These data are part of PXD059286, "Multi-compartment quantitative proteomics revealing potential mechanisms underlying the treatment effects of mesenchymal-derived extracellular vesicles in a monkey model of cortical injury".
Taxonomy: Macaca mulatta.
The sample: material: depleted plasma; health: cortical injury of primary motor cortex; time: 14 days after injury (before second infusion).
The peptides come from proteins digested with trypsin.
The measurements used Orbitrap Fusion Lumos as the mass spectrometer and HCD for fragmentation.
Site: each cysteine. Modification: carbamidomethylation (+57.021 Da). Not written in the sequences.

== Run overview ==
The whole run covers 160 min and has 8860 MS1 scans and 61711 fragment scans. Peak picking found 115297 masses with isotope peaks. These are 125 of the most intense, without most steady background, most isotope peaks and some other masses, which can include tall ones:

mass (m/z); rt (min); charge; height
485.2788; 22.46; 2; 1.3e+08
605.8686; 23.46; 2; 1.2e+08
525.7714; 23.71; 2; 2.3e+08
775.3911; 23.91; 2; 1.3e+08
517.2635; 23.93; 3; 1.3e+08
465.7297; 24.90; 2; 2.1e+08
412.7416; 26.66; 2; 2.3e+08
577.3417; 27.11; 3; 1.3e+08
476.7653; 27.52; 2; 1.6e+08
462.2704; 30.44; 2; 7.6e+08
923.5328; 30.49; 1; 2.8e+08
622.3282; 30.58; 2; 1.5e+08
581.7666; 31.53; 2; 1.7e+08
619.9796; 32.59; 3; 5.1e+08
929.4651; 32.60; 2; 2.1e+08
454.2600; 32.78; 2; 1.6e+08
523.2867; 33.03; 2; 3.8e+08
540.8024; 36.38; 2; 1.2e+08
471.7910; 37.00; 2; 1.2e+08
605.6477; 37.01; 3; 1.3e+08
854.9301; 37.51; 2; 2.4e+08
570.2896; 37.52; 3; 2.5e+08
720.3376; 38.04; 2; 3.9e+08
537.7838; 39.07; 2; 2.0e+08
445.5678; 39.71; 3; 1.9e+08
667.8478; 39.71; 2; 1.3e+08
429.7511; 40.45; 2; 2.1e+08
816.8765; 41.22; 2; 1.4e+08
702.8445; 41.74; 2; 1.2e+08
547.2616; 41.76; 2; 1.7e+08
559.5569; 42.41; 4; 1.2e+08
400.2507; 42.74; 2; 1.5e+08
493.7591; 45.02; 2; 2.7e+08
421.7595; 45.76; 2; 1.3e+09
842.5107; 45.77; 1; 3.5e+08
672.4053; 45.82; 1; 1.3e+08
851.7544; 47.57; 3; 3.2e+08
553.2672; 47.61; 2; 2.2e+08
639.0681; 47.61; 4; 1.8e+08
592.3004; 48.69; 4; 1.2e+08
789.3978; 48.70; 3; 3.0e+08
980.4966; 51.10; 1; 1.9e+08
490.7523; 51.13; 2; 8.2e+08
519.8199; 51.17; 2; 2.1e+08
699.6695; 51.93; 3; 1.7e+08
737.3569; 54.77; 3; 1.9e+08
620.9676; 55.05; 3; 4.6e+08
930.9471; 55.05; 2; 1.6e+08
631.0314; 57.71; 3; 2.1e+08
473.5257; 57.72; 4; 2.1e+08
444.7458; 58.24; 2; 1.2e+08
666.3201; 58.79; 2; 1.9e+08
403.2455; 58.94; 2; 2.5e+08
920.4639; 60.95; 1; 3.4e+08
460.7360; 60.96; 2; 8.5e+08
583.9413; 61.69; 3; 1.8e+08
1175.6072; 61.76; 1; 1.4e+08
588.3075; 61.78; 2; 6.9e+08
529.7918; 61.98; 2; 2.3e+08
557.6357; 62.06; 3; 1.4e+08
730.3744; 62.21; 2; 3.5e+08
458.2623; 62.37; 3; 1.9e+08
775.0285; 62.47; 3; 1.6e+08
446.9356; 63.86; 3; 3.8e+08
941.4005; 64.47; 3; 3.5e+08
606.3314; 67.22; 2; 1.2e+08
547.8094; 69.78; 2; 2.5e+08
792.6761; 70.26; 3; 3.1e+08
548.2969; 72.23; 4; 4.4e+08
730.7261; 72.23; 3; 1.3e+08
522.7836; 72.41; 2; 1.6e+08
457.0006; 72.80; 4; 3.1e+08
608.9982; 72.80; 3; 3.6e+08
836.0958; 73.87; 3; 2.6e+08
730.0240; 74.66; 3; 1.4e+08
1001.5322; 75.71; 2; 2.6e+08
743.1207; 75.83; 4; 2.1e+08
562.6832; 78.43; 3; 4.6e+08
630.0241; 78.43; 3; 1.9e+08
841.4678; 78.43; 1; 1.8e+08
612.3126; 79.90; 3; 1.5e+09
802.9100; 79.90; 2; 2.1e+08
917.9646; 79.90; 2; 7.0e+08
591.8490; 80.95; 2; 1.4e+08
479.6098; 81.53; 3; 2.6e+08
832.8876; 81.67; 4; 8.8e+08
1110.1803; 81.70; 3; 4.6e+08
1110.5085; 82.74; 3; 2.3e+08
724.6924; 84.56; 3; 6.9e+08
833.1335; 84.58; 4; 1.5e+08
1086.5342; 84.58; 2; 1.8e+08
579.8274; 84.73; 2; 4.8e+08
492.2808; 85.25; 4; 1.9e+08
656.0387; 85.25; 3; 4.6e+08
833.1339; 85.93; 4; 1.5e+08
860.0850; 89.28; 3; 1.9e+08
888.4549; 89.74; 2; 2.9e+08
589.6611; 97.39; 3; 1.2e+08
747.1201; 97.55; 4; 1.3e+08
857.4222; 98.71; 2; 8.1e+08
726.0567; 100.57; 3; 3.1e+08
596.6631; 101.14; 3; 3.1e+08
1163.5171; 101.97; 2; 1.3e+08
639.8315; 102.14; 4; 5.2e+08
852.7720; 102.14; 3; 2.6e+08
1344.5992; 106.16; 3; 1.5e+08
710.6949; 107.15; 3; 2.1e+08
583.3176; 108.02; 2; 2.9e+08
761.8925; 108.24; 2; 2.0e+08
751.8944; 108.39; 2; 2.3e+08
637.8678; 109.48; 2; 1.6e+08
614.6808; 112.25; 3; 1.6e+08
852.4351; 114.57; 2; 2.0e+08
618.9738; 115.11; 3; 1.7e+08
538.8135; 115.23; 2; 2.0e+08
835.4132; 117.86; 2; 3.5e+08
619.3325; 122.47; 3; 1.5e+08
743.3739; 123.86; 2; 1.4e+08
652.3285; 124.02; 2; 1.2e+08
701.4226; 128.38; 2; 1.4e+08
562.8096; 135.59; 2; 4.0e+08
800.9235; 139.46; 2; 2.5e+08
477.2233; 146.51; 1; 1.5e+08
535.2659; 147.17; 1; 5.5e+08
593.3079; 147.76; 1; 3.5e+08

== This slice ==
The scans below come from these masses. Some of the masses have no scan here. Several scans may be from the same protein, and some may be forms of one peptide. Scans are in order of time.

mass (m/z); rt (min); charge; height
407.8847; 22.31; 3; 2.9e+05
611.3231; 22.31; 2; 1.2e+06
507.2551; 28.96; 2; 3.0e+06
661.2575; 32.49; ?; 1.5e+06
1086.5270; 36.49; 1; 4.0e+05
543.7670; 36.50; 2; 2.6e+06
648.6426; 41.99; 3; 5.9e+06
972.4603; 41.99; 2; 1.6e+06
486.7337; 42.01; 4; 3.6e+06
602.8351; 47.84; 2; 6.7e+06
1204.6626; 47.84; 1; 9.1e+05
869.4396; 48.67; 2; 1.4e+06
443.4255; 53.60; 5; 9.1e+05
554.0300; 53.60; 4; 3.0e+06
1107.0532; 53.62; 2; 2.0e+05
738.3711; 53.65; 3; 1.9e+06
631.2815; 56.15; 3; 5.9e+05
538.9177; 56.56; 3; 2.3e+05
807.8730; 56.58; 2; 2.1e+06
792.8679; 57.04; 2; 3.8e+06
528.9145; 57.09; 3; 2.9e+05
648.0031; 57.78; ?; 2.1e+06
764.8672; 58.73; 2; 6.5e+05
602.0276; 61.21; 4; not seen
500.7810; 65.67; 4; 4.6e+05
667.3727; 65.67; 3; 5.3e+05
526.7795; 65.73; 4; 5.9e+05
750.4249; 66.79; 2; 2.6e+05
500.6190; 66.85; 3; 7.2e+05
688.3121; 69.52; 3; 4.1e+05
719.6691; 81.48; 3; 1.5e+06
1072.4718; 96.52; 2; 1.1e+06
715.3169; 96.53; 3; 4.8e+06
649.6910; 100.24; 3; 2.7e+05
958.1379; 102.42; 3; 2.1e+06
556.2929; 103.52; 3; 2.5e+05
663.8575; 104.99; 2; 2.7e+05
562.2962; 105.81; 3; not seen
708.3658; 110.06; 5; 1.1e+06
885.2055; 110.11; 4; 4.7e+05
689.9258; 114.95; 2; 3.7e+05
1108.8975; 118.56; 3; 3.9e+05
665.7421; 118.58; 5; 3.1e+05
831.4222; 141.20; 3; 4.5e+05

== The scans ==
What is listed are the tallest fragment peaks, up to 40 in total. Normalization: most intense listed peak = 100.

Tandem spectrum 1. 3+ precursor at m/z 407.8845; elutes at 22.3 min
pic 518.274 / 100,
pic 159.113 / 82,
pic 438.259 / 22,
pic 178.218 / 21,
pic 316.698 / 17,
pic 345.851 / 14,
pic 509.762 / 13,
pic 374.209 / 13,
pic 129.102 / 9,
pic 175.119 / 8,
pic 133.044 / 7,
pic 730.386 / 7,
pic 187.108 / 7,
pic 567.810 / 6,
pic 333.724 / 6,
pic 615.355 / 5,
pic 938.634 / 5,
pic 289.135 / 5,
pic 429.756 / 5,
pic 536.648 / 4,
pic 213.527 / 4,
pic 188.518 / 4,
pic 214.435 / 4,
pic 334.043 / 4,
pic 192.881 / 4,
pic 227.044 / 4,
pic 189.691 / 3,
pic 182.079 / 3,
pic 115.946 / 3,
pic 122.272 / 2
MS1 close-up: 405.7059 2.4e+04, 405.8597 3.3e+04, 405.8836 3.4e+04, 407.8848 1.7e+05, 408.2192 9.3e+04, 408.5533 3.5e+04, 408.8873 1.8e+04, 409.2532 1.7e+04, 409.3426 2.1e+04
Proposed sequence: SVCKDSTRIR
Estimated probability: 99%
Explained peaks: 133.04 is immonium C(cam), 159.11 is a2, 175.12 is y1, 187.11 is b2, 289.14 is int(CK), 316.70 is y5(2+), 345.85 is y8(3+), 374.21 is y6(2+), 438.26 is y7(2+), 509.76 is y8-NH3(2+), 518.27 is y8(2+), 567.81 is y9(2+), 615.36 is y5-NH3, 730.39 is y6-NH3

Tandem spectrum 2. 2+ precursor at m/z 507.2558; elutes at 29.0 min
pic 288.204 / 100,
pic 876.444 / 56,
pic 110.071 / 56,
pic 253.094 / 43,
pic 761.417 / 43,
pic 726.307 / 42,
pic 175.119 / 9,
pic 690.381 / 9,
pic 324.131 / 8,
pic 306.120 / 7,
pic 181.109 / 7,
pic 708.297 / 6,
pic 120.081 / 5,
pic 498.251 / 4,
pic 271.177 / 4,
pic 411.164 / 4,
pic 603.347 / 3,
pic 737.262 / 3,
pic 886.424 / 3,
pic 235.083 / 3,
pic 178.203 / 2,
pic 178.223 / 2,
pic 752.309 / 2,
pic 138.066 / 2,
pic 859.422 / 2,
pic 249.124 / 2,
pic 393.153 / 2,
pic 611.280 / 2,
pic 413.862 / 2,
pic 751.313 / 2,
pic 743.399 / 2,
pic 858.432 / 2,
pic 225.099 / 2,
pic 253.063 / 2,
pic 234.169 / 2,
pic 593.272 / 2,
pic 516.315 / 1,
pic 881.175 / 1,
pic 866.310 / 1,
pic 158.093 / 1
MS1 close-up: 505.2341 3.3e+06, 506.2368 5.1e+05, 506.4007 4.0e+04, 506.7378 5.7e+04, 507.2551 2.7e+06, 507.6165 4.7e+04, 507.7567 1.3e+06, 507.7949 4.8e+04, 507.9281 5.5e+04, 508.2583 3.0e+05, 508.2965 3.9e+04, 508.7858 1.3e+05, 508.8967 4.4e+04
Proposed sequence: HDASSLDIR
Estimated probability: 99%
Explained peaks: 110.07 is immonium H, 158.09 is y1-NH3, 175.12 is y1, 225.10 is a2, 235.08 is b2-H2O, 253.09 is b2, 271.18 is y2-NH3, 288.20 is y2, 306.12 is b3-H2O, 324.13 is b3, 393.15 is b4-H2O, 411.16 is b4, 498.25 is p-H2O(2+), 516.32 is y4, 593.27 is b6-H2O, 603.35 is y5, 611.28 is b6, 690.38 is y6, 708.30 is b7-H2O, 726.31 is b7, 743.40 is y7-H2O, 761.42 is y7, 858.43 is y8-H2O, 859.42 is y8-NH3, 876.44 is y8

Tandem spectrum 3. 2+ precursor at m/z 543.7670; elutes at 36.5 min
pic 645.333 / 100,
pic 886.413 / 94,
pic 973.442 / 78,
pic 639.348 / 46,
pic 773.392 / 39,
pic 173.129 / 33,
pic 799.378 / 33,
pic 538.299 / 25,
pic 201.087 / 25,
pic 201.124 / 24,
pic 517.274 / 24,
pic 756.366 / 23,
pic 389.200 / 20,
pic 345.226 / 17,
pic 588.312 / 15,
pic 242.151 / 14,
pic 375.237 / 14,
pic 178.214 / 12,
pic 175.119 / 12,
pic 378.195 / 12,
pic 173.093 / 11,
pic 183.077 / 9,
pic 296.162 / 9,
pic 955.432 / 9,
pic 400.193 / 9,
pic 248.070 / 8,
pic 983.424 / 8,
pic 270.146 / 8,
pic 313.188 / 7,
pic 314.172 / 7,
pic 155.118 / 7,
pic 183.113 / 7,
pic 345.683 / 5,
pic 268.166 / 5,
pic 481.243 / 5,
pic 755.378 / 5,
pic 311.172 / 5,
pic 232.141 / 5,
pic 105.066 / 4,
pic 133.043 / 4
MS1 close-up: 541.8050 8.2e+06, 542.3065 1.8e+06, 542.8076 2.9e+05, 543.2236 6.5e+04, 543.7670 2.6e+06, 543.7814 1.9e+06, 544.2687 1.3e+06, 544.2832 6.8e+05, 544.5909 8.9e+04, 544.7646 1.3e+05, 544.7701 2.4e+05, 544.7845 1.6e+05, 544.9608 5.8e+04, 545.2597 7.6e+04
Proposed sequence: LSSCTYSIR
Estimated probability: 99%
Explained peaks: 133.04 is immonium C(cam), 173.13 is a2, 175.12 is y1, 183.11 is b2-H2O, 201.12 is b2, 248.07 is int(SC), 270.15 is b3-H2O, 311.17 is y5-H2O(2+), 375.24 is y3, 400.19 is y6(2+), 538.30 is y4, 639.35 is y5, 799.38 is y6, 886.41 is y7, 955.43 is y8-H2O, 973.44 is y8
Another precursor seems to contribute: EALQGAGDLGR/2 at m/z 543.78, with 201.09 is b2, 232.14 is y2, 314.17 is b3, 345.23 is y3, 517.27 is y5, 588.31 is y6, 645.33 is y7, 773.39 is y8

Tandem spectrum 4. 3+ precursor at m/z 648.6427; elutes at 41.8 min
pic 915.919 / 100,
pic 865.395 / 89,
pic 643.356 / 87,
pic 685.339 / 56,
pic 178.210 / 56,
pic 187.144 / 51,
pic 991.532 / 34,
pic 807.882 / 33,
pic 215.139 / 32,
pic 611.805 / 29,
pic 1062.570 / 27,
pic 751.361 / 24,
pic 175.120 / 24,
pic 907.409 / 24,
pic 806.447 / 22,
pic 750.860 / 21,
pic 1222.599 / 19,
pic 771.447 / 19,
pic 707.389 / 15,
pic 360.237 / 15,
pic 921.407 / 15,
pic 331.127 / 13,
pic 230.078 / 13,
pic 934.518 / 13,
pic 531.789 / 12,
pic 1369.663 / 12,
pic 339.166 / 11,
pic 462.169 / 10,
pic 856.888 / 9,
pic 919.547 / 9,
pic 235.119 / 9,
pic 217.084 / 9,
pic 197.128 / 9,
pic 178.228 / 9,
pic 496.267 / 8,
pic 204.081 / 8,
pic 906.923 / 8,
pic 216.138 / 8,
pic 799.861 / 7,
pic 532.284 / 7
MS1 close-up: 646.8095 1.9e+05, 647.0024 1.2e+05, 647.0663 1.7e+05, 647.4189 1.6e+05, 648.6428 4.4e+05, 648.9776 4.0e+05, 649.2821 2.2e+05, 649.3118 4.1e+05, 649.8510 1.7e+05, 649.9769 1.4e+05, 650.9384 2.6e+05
Proposed sequence: ITDNMFCAGYKPGEGKR
Estimated probability: 99%
Explained peaks: 175.12 is y1, 187.14 is a2, 197.13 is b2-H2O, 215.14 is b2, 217.08 is int(TD), 230.08 is int(DN), 331.13 is int(TDN), 360.24 is y3, 462.17 is int(TDNM), 496.27 is y9(2+), 531.79 is y10(2+), 611.81 is y11(2+), 643.36 is y6, 685.34 is y12(2+), 750.86 is y13(2+), 751.36 is y13(2+) isotope, 771.45 is y7, 807.88 is y14(2+), 856.89 is y15-NH3(2+), 865.40 is y15(2+), 907.41 is y16-NH3(2+), 915.92 is y16(2+), 934.52 is y8, 991.53 is y9, 1062.57 is y10, 1222.60 is y11, 1369.66 is y12

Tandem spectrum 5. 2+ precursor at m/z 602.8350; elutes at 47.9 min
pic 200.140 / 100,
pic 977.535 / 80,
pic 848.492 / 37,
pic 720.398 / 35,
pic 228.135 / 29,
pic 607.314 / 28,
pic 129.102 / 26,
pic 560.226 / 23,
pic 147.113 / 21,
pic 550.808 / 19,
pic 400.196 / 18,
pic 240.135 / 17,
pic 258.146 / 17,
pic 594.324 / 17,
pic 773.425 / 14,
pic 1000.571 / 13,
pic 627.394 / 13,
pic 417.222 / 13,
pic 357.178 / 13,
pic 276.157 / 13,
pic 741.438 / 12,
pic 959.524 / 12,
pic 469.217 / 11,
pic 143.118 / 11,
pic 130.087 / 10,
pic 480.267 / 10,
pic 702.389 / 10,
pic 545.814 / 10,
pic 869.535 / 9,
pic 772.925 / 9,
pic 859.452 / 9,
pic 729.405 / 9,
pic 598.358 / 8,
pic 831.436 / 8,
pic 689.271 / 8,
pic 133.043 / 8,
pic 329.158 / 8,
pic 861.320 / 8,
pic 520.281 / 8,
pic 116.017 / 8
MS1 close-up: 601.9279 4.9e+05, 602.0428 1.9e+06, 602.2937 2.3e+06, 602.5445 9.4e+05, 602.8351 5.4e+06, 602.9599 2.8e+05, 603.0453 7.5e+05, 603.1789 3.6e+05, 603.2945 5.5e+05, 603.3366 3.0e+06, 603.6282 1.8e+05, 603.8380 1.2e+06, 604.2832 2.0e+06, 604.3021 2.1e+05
Proposed sequence: NIEKISMLEK
Estimated probability: 99%
Explained peaks: 129.10 is y1-H2O, 130.09 is y1-NH3, 147.11 is y1, 200.14 is a2, 228.14 is b2, 258.15 is y2-H2O, 276.16 is y2, 357.18 is b3, 480.27 is y8-H2O(2+), 520.28 is y4, 545.81 is y9(2+), 594.32 is p-NH3(2+), 598.36 is b5, 607.31 is y5, 702.39 is y6-H2O, 720.40 is y6, 848.49 is y7, 959.52 is y8-H2O, 977.54 is y8

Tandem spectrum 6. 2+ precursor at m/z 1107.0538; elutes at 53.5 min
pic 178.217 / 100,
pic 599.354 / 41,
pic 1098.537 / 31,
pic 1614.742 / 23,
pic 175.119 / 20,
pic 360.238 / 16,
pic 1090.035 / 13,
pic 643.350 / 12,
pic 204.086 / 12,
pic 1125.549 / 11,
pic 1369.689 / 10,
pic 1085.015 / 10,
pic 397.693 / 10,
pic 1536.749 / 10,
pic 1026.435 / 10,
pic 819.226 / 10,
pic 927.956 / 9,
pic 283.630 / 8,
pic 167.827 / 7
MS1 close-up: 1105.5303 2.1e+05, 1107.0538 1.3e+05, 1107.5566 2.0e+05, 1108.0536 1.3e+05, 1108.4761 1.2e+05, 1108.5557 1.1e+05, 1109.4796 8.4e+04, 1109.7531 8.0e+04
Relative to scan 4, this peptide measures about 269.19 Da heavier. Recurring here: scan 4's y1, y3, y6 and y12.
Proposed sequence: IRITDNMFCAGYKPGEGKR
Estimated probability: 90%
Explained peaks: 175.12 is y1, 360.24 is y3, 599.35 is b5, 643.35 is y6, 1098.54 is p-NH3(2+), 1369.69 is y12, 1614.74 is y14

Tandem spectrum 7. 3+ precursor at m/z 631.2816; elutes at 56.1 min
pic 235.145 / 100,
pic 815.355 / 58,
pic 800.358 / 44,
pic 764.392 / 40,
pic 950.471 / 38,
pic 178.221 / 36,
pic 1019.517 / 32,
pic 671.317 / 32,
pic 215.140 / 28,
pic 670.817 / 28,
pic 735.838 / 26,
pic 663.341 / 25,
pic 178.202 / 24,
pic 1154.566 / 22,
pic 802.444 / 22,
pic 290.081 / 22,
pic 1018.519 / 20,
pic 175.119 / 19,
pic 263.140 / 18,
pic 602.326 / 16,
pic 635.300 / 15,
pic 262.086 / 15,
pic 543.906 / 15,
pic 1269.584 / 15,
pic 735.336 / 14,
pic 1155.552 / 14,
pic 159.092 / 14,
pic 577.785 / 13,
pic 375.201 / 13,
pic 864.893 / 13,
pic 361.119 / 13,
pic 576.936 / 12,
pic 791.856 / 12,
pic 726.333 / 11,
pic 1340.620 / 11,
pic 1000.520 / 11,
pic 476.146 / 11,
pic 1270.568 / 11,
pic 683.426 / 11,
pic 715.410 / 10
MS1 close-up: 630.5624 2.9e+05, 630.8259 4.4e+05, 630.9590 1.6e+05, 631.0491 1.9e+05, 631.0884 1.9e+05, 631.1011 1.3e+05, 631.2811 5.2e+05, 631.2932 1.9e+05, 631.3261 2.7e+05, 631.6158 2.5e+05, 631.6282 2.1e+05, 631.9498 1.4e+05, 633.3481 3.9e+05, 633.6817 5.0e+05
Proposed sequence: YVCEADGFWTSSKGER
Estimated probability: 99%
Explained peaks: 159.09 is immonium W, 175.12 is y1, 235.15 is a2, 262.09 is int(CE-CO), 263.14 is b2, 290.08 is int(CE), 361.12 is int(CEA), 476.15 is int(CEAD), 543.91 is y14(3+), 577.79 is y10(2+), 635.30 is y11(2+), 663.34 is y6, 670.82 is y12(2+), 671.32 is y12(2+) isotope, 726.33 is y13-H2O(2+), 735.34 is y13(2+), 764.39 is y7, 815.36 is y14(2+), 864.89 is y15(2+), 950.47 is y8, 1154.57 is y10, 1269.58 is y11, 1340.62 is y12
Another precursor seems to contribute: ELSESLQVAER/2 at m/z 630.83, with 375.20 is y3, 602.33 is y5, 715.41 is y6, 802.44 is y7, 1018.52 is y9

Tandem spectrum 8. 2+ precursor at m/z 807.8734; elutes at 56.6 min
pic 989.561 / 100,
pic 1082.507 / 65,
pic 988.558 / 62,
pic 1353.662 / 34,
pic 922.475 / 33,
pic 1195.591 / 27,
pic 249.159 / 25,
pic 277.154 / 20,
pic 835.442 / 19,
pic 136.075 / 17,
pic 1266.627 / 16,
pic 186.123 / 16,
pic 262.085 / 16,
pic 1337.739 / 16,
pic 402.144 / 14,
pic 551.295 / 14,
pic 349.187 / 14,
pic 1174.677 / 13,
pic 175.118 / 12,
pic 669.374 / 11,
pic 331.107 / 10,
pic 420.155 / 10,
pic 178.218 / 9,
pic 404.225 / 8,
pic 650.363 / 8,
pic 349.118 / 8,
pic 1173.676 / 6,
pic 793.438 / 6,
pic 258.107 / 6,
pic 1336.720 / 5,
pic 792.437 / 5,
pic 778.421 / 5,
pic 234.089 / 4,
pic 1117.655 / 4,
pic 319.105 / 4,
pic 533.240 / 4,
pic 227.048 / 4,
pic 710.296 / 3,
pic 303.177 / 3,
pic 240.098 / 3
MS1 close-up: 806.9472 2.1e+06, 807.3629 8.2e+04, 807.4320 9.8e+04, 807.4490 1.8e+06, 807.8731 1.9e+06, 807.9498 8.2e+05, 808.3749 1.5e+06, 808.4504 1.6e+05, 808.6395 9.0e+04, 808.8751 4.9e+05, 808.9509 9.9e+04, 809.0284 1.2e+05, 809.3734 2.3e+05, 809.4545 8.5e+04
Proposed sequence: TCSALCSGQVFTQR
Estimated probability: 99%
Explained peaks: 175.12 is y1, 234.09 is a2, 262.09 is b2, 303.18 is y2, 319.11 is int(CSA), 331.11 is b3-H2O, 349.12 is b3, 402.14 is b4-H2O, 404.23 is y3, 420.16 is b4, 533.24 is b5, 551.30 is y4, 650.36 is y5, 778.42 is y6, 835.44 is y7, 922.48 is y8, 1082.51 is y9, 1195.59 is y10, 1266.63 is y11, 1353.66 is y12

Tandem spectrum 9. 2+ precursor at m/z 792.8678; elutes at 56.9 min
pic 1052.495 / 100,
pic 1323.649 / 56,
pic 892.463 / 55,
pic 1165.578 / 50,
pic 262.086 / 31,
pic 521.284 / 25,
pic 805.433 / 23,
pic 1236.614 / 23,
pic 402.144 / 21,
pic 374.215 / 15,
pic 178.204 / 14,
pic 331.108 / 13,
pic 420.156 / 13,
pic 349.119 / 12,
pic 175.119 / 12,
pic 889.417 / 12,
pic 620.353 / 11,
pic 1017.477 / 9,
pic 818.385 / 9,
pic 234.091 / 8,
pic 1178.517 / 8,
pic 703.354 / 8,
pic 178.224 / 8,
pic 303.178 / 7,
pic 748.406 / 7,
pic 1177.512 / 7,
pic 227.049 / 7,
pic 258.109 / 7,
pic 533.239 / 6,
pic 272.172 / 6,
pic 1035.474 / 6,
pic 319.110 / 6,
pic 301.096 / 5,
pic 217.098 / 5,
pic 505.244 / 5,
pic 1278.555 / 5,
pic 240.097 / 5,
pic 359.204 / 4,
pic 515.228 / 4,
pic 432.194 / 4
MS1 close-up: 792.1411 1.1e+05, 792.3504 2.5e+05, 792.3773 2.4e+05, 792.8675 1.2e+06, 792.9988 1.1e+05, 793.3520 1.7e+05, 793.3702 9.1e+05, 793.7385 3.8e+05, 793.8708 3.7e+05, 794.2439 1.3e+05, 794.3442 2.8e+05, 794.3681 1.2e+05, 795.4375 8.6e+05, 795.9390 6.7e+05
Proposed sequence: TCSALCSGQVFAQR
Estimated probability: 99%
Explained peaks: 175.12 is y1, 234.09 is a2, 262.09 is b2, 301.10 is int(CSA-H2O), 303.18 is y2, 319.11 is int(CSA), 331.11 is b3-H2O, 349.12 is b3, 374.22 is y3, 402.14 is b4-H2O, 420.16 is b4, 432.19 is int(CSAL), 505.24 is a5, 515.23 is b5-H2O, 521.28 is y4, 533.24 is b5, 620.35 is y5, 748.41 is y6, 805.43 is y7, 892.46 is y8, 1035.47 is y9-NH3, 1052.50 is y9, 1165.58 is y10, 1236.61 is y11, 1323.65 is y12
Another precursor seems to contribute: FSATCQADGTWSPR/2 at m/z 792.35, with 272.17 is y2, 359.20 is y3, 703.35 is y6, 818.39 is y7, 889.42 is y8, 1017.48 is y9, 1177.51 is y10, 1278.56 is y11

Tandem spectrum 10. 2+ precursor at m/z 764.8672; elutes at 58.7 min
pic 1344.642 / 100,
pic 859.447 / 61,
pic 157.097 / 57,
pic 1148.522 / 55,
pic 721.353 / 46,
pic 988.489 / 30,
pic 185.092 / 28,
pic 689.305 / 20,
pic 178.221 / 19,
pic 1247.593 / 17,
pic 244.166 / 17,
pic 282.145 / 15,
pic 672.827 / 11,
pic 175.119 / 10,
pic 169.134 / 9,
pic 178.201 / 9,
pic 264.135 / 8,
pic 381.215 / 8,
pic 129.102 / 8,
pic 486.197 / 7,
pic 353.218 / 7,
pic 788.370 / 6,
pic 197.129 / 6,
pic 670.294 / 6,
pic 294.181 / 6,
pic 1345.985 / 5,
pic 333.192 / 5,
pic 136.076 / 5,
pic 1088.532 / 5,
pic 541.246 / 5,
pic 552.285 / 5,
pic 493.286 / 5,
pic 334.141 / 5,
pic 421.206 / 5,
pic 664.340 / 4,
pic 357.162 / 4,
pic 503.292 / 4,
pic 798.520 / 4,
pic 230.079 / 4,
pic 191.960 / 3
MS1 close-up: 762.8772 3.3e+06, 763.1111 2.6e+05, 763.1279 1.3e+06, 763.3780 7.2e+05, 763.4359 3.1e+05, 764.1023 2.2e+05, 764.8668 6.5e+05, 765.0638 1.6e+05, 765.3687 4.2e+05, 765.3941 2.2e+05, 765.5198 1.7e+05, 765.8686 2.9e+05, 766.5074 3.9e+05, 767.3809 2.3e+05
Proposed sequence: SPPVCEPVCGLSAR
Estimated probability: 99%
Explained peaks: 157.10 is a2, 169.13 is int(PV-CO), 175.12 is y1, 185.09 is b2, 197.13 is int(PV), 264.14 is b3-H2O, 282.15 is b3, 294.18 is int(PPV), 333.19 is y3, 353.22 is a4, 357.16 is int(PVC), 381.22 is b4, 503.29 is y5, 541.25 is b5, 670.29 is b6, 672.83 is y12(2+), 721.35 is y13(2+), 859.45 is y8, 988.49 is y9, 1148.52 is y10, 1247.59 is y11, 1344.64 is y12

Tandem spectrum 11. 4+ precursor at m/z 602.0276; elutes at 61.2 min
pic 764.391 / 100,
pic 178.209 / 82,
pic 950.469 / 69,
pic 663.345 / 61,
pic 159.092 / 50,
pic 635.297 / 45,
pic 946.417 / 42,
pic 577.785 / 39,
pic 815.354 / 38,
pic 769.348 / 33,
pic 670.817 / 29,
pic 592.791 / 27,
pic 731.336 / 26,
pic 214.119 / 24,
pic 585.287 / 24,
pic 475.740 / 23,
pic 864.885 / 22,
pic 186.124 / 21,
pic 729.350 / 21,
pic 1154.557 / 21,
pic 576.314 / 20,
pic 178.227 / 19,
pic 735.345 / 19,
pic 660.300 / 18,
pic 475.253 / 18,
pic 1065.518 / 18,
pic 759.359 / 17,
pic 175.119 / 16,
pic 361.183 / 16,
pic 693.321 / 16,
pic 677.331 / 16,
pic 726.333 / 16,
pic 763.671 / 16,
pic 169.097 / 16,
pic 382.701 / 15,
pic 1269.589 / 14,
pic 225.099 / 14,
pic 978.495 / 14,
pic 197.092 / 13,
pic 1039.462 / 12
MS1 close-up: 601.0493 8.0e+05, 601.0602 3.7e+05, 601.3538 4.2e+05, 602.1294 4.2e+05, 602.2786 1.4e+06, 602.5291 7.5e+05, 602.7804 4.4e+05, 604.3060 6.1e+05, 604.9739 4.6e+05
Compared with scan 7, the neutral mass is about 513.26 Da heavier. Shared peaks include scan 7's y10, y10(2+), y11, y11(2+), y12(2+), y13(2+), y14(2+) and y15(2+).
Proposed sequence: VNDGKYVCEADGFWTSSKGER
Estimated probability: 99%
Explained peaks: 159.09 is immonium W, 175.12 is y1, 186.12 is a2, 197.09 is b2-NH3, 214.12 is b2, 361.18 is y3, 382.70 is y7(2+), 475.74 is y8(2+), 576.31 is y5, 577.79 is y10(2+), 635.30 is y11(2+), 660.30 is b6-NH3, 663.35 is y6, 670.82 is y12(2+), 677.33 is b6, 726.33 is y13-H2O(2+), 731.34 is y19(3+), 735.35 is y13(2+), 759.36 is b7-NH3, 764.39 is y7, 769.35 is y20(3+), 815.35 is y14(2+), 864.89 is y15(2+), 946.42 is y16(2+), 950.47 is y8, 1154.56 is y10, 1269.59 is y11

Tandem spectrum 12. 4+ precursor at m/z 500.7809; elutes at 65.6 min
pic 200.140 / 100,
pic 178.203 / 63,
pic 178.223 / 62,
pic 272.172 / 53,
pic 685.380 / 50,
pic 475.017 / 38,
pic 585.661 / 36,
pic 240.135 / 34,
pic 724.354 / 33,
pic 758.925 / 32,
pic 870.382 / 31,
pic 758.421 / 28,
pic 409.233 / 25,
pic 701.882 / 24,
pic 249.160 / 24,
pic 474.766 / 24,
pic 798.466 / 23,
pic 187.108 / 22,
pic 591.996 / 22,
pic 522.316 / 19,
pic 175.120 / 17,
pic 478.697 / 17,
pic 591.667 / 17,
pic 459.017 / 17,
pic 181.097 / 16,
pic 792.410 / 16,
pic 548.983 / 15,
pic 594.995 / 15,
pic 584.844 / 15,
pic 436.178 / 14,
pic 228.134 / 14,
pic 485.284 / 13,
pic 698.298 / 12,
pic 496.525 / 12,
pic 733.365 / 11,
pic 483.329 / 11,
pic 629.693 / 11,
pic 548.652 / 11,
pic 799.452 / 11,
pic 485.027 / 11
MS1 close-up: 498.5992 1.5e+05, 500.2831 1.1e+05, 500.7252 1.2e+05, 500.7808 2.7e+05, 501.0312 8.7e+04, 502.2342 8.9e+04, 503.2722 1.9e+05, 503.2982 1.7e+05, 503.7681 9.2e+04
Proposed sequence: NIEKISM[Oxidation]LEKIYIHPR
Estimated probability: 99%
Explained peaks: 175.12 is y1, 200.14 is a2, 228.13 is b2, 272.17 is y2, 409.23 is y3, 496.53 is p-NH3(4+), 522.32 is y4, 548.65 is y13(3+), 548.98 is y13(3+) isotope, 584.84 is y9(2+), 591.67 is y14(3+), 592.00 is y14(3+) isotope, 685.38 is b6, 701.88 is y11(2+), 758.42 is y12(2+), 758.93 is y12(2+) isotope, 798.47 is y6

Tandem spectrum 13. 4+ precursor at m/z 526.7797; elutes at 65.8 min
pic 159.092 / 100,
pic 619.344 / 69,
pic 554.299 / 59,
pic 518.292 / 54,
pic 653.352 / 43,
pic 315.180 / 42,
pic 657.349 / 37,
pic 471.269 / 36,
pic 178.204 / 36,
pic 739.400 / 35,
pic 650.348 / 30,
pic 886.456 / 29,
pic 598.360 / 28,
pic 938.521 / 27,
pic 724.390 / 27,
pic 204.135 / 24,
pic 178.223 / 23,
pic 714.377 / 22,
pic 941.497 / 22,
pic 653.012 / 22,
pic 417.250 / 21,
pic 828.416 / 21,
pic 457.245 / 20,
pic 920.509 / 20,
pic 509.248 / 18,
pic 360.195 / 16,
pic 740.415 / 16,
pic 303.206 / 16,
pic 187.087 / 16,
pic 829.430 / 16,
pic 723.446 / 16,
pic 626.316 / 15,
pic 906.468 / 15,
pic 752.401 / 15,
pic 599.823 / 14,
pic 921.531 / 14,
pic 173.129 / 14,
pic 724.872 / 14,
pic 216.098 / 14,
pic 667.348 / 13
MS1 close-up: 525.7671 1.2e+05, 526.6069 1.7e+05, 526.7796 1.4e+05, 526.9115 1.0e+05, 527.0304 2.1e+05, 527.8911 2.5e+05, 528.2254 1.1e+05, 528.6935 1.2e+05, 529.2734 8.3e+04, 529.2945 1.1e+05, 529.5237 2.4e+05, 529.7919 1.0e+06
Proposed sequence: GRVTGWGNLKETWTTNVGK
Estimated probability: 99%
Explained peaks: 159.09 is immonium W, 204.14 is y2, 216.10 is int(TN), 303.21 is y3, 417.25 is y4, 471.27 is b5, 509.25 is y9-H2O(2+), 518.29 is y5, 599.82 is b11(2+), 619.34 is y6, 650.35 is b12(2+), 657.35 is b6, 714.38 is b7, 724.39 is y13(2+), 828.42 is b8, 906.47 is y8, 941.50 is b9

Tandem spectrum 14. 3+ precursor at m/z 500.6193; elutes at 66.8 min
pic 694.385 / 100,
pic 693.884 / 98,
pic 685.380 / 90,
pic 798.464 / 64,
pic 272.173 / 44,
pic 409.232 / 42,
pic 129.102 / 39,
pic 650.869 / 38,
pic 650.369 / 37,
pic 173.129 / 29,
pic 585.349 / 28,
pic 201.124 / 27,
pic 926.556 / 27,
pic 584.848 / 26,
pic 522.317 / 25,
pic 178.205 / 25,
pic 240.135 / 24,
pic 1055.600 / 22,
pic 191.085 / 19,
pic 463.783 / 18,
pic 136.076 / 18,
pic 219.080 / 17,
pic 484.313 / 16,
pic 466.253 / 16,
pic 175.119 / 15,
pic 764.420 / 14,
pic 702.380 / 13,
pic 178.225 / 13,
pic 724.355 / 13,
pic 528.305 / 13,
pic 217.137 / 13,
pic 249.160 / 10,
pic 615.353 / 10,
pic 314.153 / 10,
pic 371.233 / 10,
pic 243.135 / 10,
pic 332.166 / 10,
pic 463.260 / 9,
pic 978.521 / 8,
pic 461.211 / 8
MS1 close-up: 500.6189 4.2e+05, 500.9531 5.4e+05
Against scan 12, the neutral mass is about 500.26 Da lighter. Recurring here: that scan's y1, y2, y3, y4, y6 and y9(2+).
Proposed sequence: ISMLEKIYIHPR
Estimated probability: 99%
Explained peaks: 136.08 is immonium Y, 173.13 is a2, 175.12 is y1, 191.09 is int(SM-CO), 201.12 is b2, 219.08 is int(SM), 243.14 is int(LE), 272.17 is y2, 314.15 is b3-H2O, 332.17 is b3, 371.23 is int(LEK), 409.23 is y3, 461.21 is int(SMLE), 463.78 is y7(2+), 484.31 is int(LEKI), 522.32 is y4, 528.31 is y8(2+), 584.85 is y9(2+), 585.35 is y9(2+) isotope, 650.37 is y10(2+), 650.87 is y10(2+) isotope, 685.38 is y5, 693.88 is y11(2+), 694.39 is y11(2+) isotope, 702.38 is b6, 798.46 is y6, 926.56 is y7, 1055.60 is y8

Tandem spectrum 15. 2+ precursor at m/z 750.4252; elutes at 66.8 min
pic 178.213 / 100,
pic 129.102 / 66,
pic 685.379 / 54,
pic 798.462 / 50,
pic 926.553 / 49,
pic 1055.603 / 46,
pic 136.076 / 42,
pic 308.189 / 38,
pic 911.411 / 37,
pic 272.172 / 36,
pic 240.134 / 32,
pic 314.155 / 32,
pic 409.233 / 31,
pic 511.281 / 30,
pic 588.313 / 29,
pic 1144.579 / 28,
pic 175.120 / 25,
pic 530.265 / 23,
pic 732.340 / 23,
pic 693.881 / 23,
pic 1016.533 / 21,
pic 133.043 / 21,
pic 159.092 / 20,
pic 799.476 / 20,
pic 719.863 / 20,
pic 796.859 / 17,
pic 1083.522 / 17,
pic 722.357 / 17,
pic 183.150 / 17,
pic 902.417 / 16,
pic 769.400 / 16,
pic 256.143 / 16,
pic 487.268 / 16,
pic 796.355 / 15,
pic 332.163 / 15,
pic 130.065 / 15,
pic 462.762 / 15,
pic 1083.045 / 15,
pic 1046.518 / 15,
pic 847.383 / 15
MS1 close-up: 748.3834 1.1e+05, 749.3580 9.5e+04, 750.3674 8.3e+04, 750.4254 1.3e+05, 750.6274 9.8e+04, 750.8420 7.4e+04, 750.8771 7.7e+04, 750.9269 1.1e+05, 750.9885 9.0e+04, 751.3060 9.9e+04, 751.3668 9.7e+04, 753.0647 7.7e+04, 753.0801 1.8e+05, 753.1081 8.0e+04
The same neutral mass as scan 14, at another charge and at about the same time. Shared peaks include that scan's y1, y2, y3, y5, y6, y7, y8 and y11(2+).
Proposed sequence: ISMLEKIYIHPR
Estimated probability: 99%
Explained peaks: 136.08 is immonium Y, 175.12 is y1, 272.17 is y2, 314.16 is b3-H2O, 332.16 is b3, 409.23 is y3, 685.38 is y5, 693.88 is y11(2+), 798.46 is y6, 926.55 is y7, 1055.60 is y8

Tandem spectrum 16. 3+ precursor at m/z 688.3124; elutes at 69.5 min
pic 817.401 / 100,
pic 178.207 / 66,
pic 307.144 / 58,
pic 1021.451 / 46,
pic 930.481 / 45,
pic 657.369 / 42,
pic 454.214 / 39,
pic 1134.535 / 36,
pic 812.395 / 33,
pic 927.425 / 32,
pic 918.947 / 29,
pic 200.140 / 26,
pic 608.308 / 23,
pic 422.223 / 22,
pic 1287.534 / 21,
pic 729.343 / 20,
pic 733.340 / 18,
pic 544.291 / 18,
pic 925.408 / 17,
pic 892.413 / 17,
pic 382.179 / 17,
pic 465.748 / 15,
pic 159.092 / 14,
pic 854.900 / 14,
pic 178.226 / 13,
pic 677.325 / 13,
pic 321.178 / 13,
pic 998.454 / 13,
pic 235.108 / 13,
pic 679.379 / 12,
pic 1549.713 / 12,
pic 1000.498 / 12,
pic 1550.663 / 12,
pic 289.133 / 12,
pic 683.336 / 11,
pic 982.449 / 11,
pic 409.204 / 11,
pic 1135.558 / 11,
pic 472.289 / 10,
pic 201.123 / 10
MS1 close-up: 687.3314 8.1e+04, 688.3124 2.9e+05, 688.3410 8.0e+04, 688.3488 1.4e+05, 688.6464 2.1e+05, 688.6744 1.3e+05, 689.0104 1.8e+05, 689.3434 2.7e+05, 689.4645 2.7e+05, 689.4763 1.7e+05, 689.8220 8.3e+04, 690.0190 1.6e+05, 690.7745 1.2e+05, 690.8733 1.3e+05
Compared with scan 11, the neutral mass is about 342.17 Da lighter. The peaks in common include scan 11's b6. Shifted by that mass: that scan's y6 to 321.18 (y3 here), y7 to 422.22 (y4 here), y8 to 608.31 (y5 here), y10 to 812.40 (y7 here), y11 to 927.43 (y8 here).
Proposed sequence: VNDGKYVCEADGFWTSSK
Estimated probability: 99%
Explained peaks: 159.09 is immonium W, 321.18 is y3, 422.22 is y4, 608.31 is y5, 677.33 is b6, 812.40 is y7, 925.41 is y16(2+), 927.43 is y8, 998.45 is y9, 1287.53 is y11

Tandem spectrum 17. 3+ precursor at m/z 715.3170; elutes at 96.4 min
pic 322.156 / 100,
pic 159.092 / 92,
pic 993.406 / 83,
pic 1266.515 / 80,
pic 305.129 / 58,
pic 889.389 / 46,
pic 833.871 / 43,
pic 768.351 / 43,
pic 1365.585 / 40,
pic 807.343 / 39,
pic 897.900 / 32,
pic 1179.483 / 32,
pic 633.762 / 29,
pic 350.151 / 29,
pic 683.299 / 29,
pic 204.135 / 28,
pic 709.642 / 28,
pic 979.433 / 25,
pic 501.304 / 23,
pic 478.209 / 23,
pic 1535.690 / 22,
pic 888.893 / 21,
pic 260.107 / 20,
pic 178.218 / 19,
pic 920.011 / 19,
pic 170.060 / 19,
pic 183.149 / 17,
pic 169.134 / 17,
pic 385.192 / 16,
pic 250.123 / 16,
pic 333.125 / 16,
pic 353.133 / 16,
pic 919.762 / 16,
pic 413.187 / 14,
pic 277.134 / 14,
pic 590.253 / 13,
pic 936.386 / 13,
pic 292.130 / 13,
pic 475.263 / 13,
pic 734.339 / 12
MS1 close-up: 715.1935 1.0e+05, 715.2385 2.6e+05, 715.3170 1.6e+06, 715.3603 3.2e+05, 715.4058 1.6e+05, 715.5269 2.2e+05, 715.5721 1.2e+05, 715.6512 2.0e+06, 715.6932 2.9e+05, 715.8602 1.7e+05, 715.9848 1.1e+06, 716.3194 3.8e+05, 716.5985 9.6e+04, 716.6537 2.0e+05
Proposed sequence: WYQMGIVSWGEGCDRDGK
Estimated probability: 99%
Explained peaks: 159.09 is immonium W, 204.14 is y2, 260.11 is int(QM), 292.13 is int(YQ), 322.16 is a2, 350.15 is b2, 475.26 is y4, 478.21 is b3, 590.25 is y10(2+), 633.76 is y11(2+), 683.30 is y12(2+), 709.64 is p-NH3(3+), 768.35 is y14(2+), 807.34 is y7, 833.87 is y15(2+), 888.89 is y16-H2O(2+), 889.39 is y16-NH3(2+), 897.90 is y16(2+), 936.39 is y8, 979.43 is y17(2+), 993.41 is y9, 1179.48 is y10, 1266.52 is y11, 1365.59 is y12, 1535.69 is y14

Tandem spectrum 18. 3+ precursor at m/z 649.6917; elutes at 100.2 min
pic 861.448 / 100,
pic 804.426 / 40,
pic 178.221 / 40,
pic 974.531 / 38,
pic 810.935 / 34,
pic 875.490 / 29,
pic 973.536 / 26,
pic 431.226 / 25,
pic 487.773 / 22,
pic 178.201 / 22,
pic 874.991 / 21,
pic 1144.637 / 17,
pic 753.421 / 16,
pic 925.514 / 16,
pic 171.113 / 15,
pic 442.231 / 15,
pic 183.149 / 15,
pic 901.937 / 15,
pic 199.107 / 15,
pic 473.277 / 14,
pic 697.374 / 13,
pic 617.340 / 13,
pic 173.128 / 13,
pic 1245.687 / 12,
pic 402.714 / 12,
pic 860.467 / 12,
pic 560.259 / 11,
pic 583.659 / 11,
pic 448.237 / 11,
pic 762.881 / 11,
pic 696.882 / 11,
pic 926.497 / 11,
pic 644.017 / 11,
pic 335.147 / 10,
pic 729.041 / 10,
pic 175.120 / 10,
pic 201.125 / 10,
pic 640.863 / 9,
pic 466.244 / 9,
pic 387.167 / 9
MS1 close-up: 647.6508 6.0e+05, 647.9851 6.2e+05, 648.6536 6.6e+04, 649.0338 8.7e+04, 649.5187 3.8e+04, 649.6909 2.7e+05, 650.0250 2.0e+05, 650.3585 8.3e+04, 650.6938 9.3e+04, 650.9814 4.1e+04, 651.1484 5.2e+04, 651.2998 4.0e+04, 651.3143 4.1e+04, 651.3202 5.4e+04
Proposed sequence: SLPSAALYGIPEISSTGKR
Estimated probability: 90%
Explained peaks: 173.13 is a2, 175.12 is y1, 201.13 is b2, 487.77 is y9(2+), 617.34 is y6-H2O, 644.02 is p-NH3(3+), 860.47 is b9, 973.54 is b10, 974.53 is y9, 1144.64 is y11

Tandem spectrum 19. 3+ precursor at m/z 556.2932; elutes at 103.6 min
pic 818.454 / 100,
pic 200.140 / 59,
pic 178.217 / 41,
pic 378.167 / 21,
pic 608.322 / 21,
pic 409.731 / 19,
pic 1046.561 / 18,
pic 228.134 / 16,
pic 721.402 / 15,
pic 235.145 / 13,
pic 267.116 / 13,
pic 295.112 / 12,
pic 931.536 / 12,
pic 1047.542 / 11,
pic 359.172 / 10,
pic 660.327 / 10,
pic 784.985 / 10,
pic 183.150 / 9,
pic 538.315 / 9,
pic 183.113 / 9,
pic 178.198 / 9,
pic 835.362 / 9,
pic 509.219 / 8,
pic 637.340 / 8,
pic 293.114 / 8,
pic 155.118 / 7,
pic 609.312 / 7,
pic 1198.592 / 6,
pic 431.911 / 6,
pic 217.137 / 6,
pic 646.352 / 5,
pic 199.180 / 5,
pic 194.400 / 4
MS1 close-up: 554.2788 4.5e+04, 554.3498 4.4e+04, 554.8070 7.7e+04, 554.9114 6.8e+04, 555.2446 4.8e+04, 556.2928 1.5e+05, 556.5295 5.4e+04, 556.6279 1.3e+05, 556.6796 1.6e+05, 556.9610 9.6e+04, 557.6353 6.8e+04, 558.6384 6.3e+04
Proposed sequence: NLMYVDIPIVD[Dehydrated]HQK
Estimated probability: 85%
Explained peaks: 200.14 is a2, 228.13 is b2, 267.12 is int(MY-CO), 295.11 is int(MY), 359.17 is b3, 378.17 is int(YVD), 409.73 is y7(2+), 608.32 is y5, 721.40 is y6, 818.45 is y7, 931.54 is y8, 1046.56 is y9

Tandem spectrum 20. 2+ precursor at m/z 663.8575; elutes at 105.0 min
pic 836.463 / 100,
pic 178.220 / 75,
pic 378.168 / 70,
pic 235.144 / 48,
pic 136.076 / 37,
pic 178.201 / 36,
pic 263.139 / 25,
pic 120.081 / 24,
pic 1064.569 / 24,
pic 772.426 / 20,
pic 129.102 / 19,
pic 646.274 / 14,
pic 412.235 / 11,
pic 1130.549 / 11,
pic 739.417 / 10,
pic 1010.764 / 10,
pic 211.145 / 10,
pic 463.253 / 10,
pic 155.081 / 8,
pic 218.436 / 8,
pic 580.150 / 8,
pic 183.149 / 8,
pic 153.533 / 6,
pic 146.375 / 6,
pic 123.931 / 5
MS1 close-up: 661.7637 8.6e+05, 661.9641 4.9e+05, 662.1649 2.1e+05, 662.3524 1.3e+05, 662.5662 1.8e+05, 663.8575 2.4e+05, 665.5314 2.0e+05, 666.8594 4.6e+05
Proposed sequence: YVDIPIVDHQK
Estimated probability: 99%
Explained peaks: 129.10 is y1-H2O, 136.08 is immonium Y, 183.15 is int(IP-CO), 211.15 is int(IP), 235.14 is a2, 263.14 is b2, 378.17 is b3, 412.24 is y3, 739.42 is y6, 836.46 is y7, 1064.57 is y9

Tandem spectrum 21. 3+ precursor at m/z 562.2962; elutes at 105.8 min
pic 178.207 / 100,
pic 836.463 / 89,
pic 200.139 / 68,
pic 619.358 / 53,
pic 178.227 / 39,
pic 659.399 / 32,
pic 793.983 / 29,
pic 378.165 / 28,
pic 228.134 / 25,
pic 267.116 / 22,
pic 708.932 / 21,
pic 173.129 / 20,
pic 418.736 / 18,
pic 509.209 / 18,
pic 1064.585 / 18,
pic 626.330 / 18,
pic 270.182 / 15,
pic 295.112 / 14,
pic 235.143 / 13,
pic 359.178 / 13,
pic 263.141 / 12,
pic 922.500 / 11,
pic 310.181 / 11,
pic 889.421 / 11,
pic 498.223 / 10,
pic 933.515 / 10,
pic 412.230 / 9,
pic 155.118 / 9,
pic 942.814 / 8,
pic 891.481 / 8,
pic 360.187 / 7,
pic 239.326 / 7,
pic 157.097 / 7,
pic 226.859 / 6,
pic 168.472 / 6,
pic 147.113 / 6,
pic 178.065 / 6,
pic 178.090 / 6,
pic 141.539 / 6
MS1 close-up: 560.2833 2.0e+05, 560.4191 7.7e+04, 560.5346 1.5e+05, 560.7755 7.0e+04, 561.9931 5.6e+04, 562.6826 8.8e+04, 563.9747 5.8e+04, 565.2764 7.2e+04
Against scan 19, this peptide measures about 18.01 Da heavier. Shared peaks include that scan's b2 and b3. Shifted by that mass, divided by the ion's charge: that scan's y5 to 626.33, y7 to 836.46, y7(2+) to 418.74, y9 to 1064.59.
Proposed sequence: NLMYVDIPIVDHQK
Estimated probability: 99%
Explained peaks: 147.11 is y1, 200.14 is a2, 228.13 is b2, 359.18 is b3, 378.17 is int(YVD), 412.23 is y3, 418.74 is y7(2+), 509.21 is int(MYVD), 626.33 is y5, 836.46 is y7, 1064.59 is y9

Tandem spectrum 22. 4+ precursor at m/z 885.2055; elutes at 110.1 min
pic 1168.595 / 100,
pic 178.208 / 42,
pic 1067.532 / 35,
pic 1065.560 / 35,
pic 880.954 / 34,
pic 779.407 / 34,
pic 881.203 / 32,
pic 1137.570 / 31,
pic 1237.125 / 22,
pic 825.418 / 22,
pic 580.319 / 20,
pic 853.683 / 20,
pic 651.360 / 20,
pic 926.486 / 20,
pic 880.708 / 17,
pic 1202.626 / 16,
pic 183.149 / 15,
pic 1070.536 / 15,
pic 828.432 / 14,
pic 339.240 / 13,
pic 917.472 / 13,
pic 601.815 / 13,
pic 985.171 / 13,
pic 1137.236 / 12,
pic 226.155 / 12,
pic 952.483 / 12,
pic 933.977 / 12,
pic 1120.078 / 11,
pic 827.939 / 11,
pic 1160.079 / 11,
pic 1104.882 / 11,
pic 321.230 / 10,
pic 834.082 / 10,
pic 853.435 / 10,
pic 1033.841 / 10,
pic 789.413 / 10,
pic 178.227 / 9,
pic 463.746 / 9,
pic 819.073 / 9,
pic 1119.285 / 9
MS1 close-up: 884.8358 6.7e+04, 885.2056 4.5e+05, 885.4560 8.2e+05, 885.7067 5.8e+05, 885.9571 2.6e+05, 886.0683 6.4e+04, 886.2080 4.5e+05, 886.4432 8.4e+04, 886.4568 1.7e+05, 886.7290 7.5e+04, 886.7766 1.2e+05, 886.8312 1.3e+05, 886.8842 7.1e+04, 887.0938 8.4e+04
Proposed sequence: KPITFSDYIHPVCLPDRETAASLFQAGYKGR
Estimated probability: 99%
Explained peaks: 226.16 is b2, 321.23 is b3-H2O, 339.24 is b3, 463.75 is y8(2+), 580.32 is y5, 601.82 is b10(2+), 651.36 is y6, 779.41 is y7, 789.41 is b7, 827.94 is y15(2+), 880.71 is p-H2O(4+), 880.95 is p-NH3(4+), 881.20 is p-NH3(4+) isotope, 926.49 is y8, 933.98 is y17(2+), 952.48 is b8, 1065.56 is b9, 1070.54 is y19(2+), 1104.88 is y29(3+), 1120.08 is y20(2+), 1137.24 is y30(3+), 1137.57 is y30(3+) isotope, 1160.08 is y21-NH3(2+), 1168.60 is y21(2+), 1202.63 is b10, 1237.13 is y22(2+)

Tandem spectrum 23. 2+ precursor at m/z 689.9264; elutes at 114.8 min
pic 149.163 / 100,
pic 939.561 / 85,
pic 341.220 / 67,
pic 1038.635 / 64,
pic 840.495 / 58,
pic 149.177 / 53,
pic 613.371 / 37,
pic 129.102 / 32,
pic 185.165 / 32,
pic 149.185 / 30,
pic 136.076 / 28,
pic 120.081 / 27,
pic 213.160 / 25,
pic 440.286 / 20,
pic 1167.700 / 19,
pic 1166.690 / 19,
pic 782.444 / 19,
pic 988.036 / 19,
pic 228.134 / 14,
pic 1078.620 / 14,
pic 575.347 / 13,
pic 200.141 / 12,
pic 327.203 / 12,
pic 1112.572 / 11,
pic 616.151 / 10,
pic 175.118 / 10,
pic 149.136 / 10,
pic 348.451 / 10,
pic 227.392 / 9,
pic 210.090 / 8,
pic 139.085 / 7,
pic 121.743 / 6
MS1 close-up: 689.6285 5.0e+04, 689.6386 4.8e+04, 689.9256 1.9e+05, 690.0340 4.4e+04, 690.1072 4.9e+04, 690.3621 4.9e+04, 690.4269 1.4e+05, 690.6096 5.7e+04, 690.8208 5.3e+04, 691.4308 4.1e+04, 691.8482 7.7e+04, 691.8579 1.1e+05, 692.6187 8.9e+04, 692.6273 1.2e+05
Proposed sequence: VLQVVNLPIVER
Estimated probability: 50%
Alternatives: VLQVVNLPLVER (prob. 50%)
Explained peaks under the best match: 175.12 is y1, 185.17 is a2, 200.14 is int(QV-CO), 213.16 is b2, 228.13 is int(QV), 327.20 is int(QVV), 341.22 is b3, 440.29 is b4, 613.37 is y5, 840.50 is y7, 939.56 is y8, 1038.64 is y9, 1166.69 is y10, 1167.70 is y10 isotope

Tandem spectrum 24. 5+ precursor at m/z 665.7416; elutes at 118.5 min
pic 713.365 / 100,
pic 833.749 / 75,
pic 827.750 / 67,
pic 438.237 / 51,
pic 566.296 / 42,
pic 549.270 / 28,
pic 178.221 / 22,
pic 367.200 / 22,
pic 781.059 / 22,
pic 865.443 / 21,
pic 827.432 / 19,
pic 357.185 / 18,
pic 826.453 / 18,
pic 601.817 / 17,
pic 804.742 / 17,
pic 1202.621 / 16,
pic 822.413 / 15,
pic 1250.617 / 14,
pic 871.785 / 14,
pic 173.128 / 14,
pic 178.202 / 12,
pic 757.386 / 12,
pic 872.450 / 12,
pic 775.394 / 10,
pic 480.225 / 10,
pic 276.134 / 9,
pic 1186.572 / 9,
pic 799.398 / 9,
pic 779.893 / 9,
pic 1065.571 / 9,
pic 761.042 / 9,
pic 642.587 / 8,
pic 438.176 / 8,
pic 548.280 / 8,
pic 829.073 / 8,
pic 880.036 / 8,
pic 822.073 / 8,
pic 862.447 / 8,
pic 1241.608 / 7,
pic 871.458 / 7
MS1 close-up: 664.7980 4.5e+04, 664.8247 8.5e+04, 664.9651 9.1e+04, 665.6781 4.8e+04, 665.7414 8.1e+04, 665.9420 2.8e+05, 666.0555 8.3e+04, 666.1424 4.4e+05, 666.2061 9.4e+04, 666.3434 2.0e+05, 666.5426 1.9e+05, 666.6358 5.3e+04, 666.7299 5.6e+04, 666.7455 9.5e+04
Against scan 22, this peptide measures about 213.12 Da lighter. Shared peaks include scan 22's b9, b10 and b10(2+). Moved by the same mass, divided by the ion's charge: scan 22's y5 to 367.20 (y3 here), y6 to 438.24 (y4 here), y7 to 566.30 (y5 here), y8 to 713.37 (y6 here), y8(2+) to 357.19 (y6(2+) here).
Proposed sequence: KPITFSDYIHPVCLPDRETAASLFQAGYK
Estimated probability: 90%
Explained peaks: 276.13 is int(FQ), 357.19 is y6(2+), 367.20 is y3, 438.24 is y4, 549.27 is y5-NH3, 566.30 is y5, 601.82 is b10(2+), 713.37 is y6, 757.39 is b19(3+), 779.89 is b13(2+), 781.06 is b20(3+), 804.74 is b21(3+), 826.45 is y7, 827.43 is y15(2+), 833.75 is b22(3+), 871.46 is b23(3+), 871.79 is b23(3+) isotope, 1065.57 is b9, 1202.62 is b10, 1241.61 is b22-NH3(2+)

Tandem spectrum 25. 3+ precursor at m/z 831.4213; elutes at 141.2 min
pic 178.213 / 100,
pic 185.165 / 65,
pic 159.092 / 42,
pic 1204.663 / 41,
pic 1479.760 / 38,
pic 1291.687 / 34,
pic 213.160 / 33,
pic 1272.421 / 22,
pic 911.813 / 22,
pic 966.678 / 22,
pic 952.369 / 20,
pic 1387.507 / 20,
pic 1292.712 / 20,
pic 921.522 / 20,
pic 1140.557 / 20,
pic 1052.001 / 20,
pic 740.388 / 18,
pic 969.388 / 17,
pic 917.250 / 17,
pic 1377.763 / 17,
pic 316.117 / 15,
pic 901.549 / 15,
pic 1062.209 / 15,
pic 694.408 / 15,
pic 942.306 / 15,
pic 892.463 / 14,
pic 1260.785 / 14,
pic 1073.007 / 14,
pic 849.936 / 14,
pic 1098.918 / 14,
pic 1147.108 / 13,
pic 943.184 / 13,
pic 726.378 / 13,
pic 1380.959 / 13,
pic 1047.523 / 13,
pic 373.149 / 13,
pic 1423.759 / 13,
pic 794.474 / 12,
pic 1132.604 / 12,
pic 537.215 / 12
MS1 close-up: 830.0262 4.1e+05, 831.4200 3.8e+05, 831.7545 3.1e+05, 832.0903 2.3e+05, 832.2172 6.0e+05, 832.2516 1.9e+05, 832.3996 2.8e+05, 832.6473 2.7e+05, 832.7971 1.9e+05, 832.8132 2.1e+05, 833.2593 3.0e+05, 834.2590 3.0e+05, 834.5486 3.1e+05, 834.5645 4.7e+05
Proposed sequence: IVEGWDAEIGMSPWQVMLFRK
Estimated probability: 90%
Explained peaks: 159.09 is immonium W, 185.17 is a2, 213.16 is b2, 316.12 is int(DAE), 373.15 is int(EGW), 694.41 is y5, 740.39 is y12(2+), 921.52 is y7, 1047.52 is y17(2+), 1140.56 is y19(2+), 1204.66 is y9, 1291.69 is y10, 1479.76 is y12

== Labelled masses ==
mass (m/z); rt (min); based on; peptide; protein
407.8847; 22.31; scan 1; SVCKDSTRIR; Prothrombin (G7NDG8)
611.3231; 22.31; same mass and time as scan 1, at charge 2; SVCKDSTRIR; Prothrombin (G7NDG8)
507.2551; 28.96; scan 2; HDASSLDIR; MASP2
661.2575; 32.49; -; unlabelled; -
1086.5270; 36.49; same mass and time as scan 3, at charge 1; LSSCTYSIR; MASP2
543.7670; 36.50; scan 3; LSSCTYSIR; MASP2
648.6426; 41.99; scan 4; ITDNMFCAGYKPGEGKR; Prothrombin (G7NDG8)
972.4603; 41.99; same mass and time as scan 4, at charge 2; ITDNMFCAGYKPGEGKR; Prothrombin (G7NDG8)
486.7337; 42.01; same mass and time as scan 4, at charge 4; ITDNMFCAGYKPGEGKR; Prothrombin (G7NDG8)
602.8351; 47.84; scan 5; NIEKISMLEK; Prothrombin (G7NDG8)
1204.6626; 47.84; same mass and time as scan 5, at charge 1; NIEKISMLEK; Prothrombin (G7NDG8)
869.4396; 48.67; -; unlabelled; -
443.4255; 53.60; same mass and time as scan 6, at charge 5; IRITDNMFCAGYKPGEGKR; Prothrombin (G7NDG8)
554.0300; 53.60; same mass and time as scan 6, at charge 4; IRITDNMFCAGYKPGEGKR; Prothrombin (G7NDG8)
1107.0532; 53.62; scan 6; IRITDNMFCAGYKPGEGKR; Prothrombin (G7NDG8)
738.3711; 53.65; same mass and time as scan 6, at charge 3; IRITDNMFCAGYKPGEGKR; Prothrombin (G7NDG8)
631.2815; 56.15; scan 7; YVCEADGFWTSSKGER; MASP2
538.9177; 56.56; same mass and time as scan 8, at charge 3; TCSALCSGQVFTQR; a variant or close relative of MASP2
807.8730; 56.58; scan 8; TCSALCSGQVFTQR; a variant or close relative of MASP2
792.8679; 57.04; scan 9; TCSALCSGQVFAQR; MASP2
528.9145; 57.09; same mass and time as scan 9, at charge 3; TCSALCSGQVFAQR; MASP2
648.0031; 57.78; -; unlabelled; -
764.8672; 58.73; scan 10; SPPVCEPVCGLSAR; MASP2
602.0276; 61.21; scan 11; VNDGKYVCEADGFWTSSKGER; MASP2
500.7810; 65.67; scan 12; NIEKISM[Oxidation]LEKIYIHPR; Prothrombin (G7NDG8)
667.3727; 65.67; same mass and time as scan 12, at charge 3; NIEKISM[Oxidation]LEKIYIHPR; Prothrombin (G7NDG8)
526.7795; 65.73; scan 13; GRVTGWGNLKETWTTNVGK; Prothrombin (G7NDG8)
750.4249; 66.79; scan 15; ISMLEKIYIHPR; Prothrombin (G7NDG8)
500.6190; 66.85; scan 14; ISMLEKIYIHPR; Prothrombin (G7NDG8)
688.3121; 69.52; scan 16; VNDGKYVCEADGFWTSSK; MASP2
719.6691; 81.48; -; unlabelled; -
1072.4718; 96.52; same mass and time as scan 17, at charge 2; WYQMGIVSWGEGCDRDGK; Prothrombin (G7NDG8)
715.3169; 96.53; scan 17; WYQMGIVSWGEGCDRDGK; Prothrombin (G7NDG8)
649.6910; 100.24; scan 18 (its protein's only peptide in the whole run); SLPSAALYGIPEISSTGKR; ZNF608 (rests on one peptide)
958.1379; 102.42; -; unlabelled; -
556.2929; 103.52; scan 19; NLMYVDIPIVD[Dehydrated]HQK; MASP2
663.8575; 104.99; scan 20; YVDIPIVDHQK; MASP2
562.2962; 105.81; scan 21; NLMYVDIPIVDHQK; MASP2
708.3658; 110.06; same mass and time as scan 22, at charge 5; KPITFSDYIHPVCLPDRETAASLFQAGYKGR; Prothrombin (G7NDG8)
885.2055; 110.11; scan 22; KPITFSDYIHPVCLPDRETAASLFQAGYKGR; Prothrombin (G7NDG8)
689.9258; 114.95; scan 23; VLQVVNLPIVER (I or L uncertain); Prothrombin (G7NDG8)
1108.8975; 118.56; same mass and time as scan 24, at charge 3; KPITFSDYIHPVCLPDRETAASLFQAGYK; Prothrombin (G7NDG8)
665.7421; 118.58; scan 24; KPITFSDYIHPVCLPDRETAASLFQAGYK; Prothrombin (G7NDG8)
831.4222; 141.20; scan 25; IVEGWDAEIGMSPWQVMLFRK; Prothrombin (G7NDG8)

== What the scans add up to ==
- Scans 1, 4, 5, 6, 12, 13, 14, 15, 17, 22, 23, 24 and 25: 12 peptides of Prothrombin (EGK_06305, G7NDG8). These scans cover residues 362-382, 435-450, 468-515, 520-558 and 580-597 of its 620 residues.
- Scans 2, 3, 7, 8, 9, 10, 11, 16, 19, 20 and 21: 10 peptides of Mannan-binding lectin serine protease 2 (MASP2, F6SW75) or of its close relatives.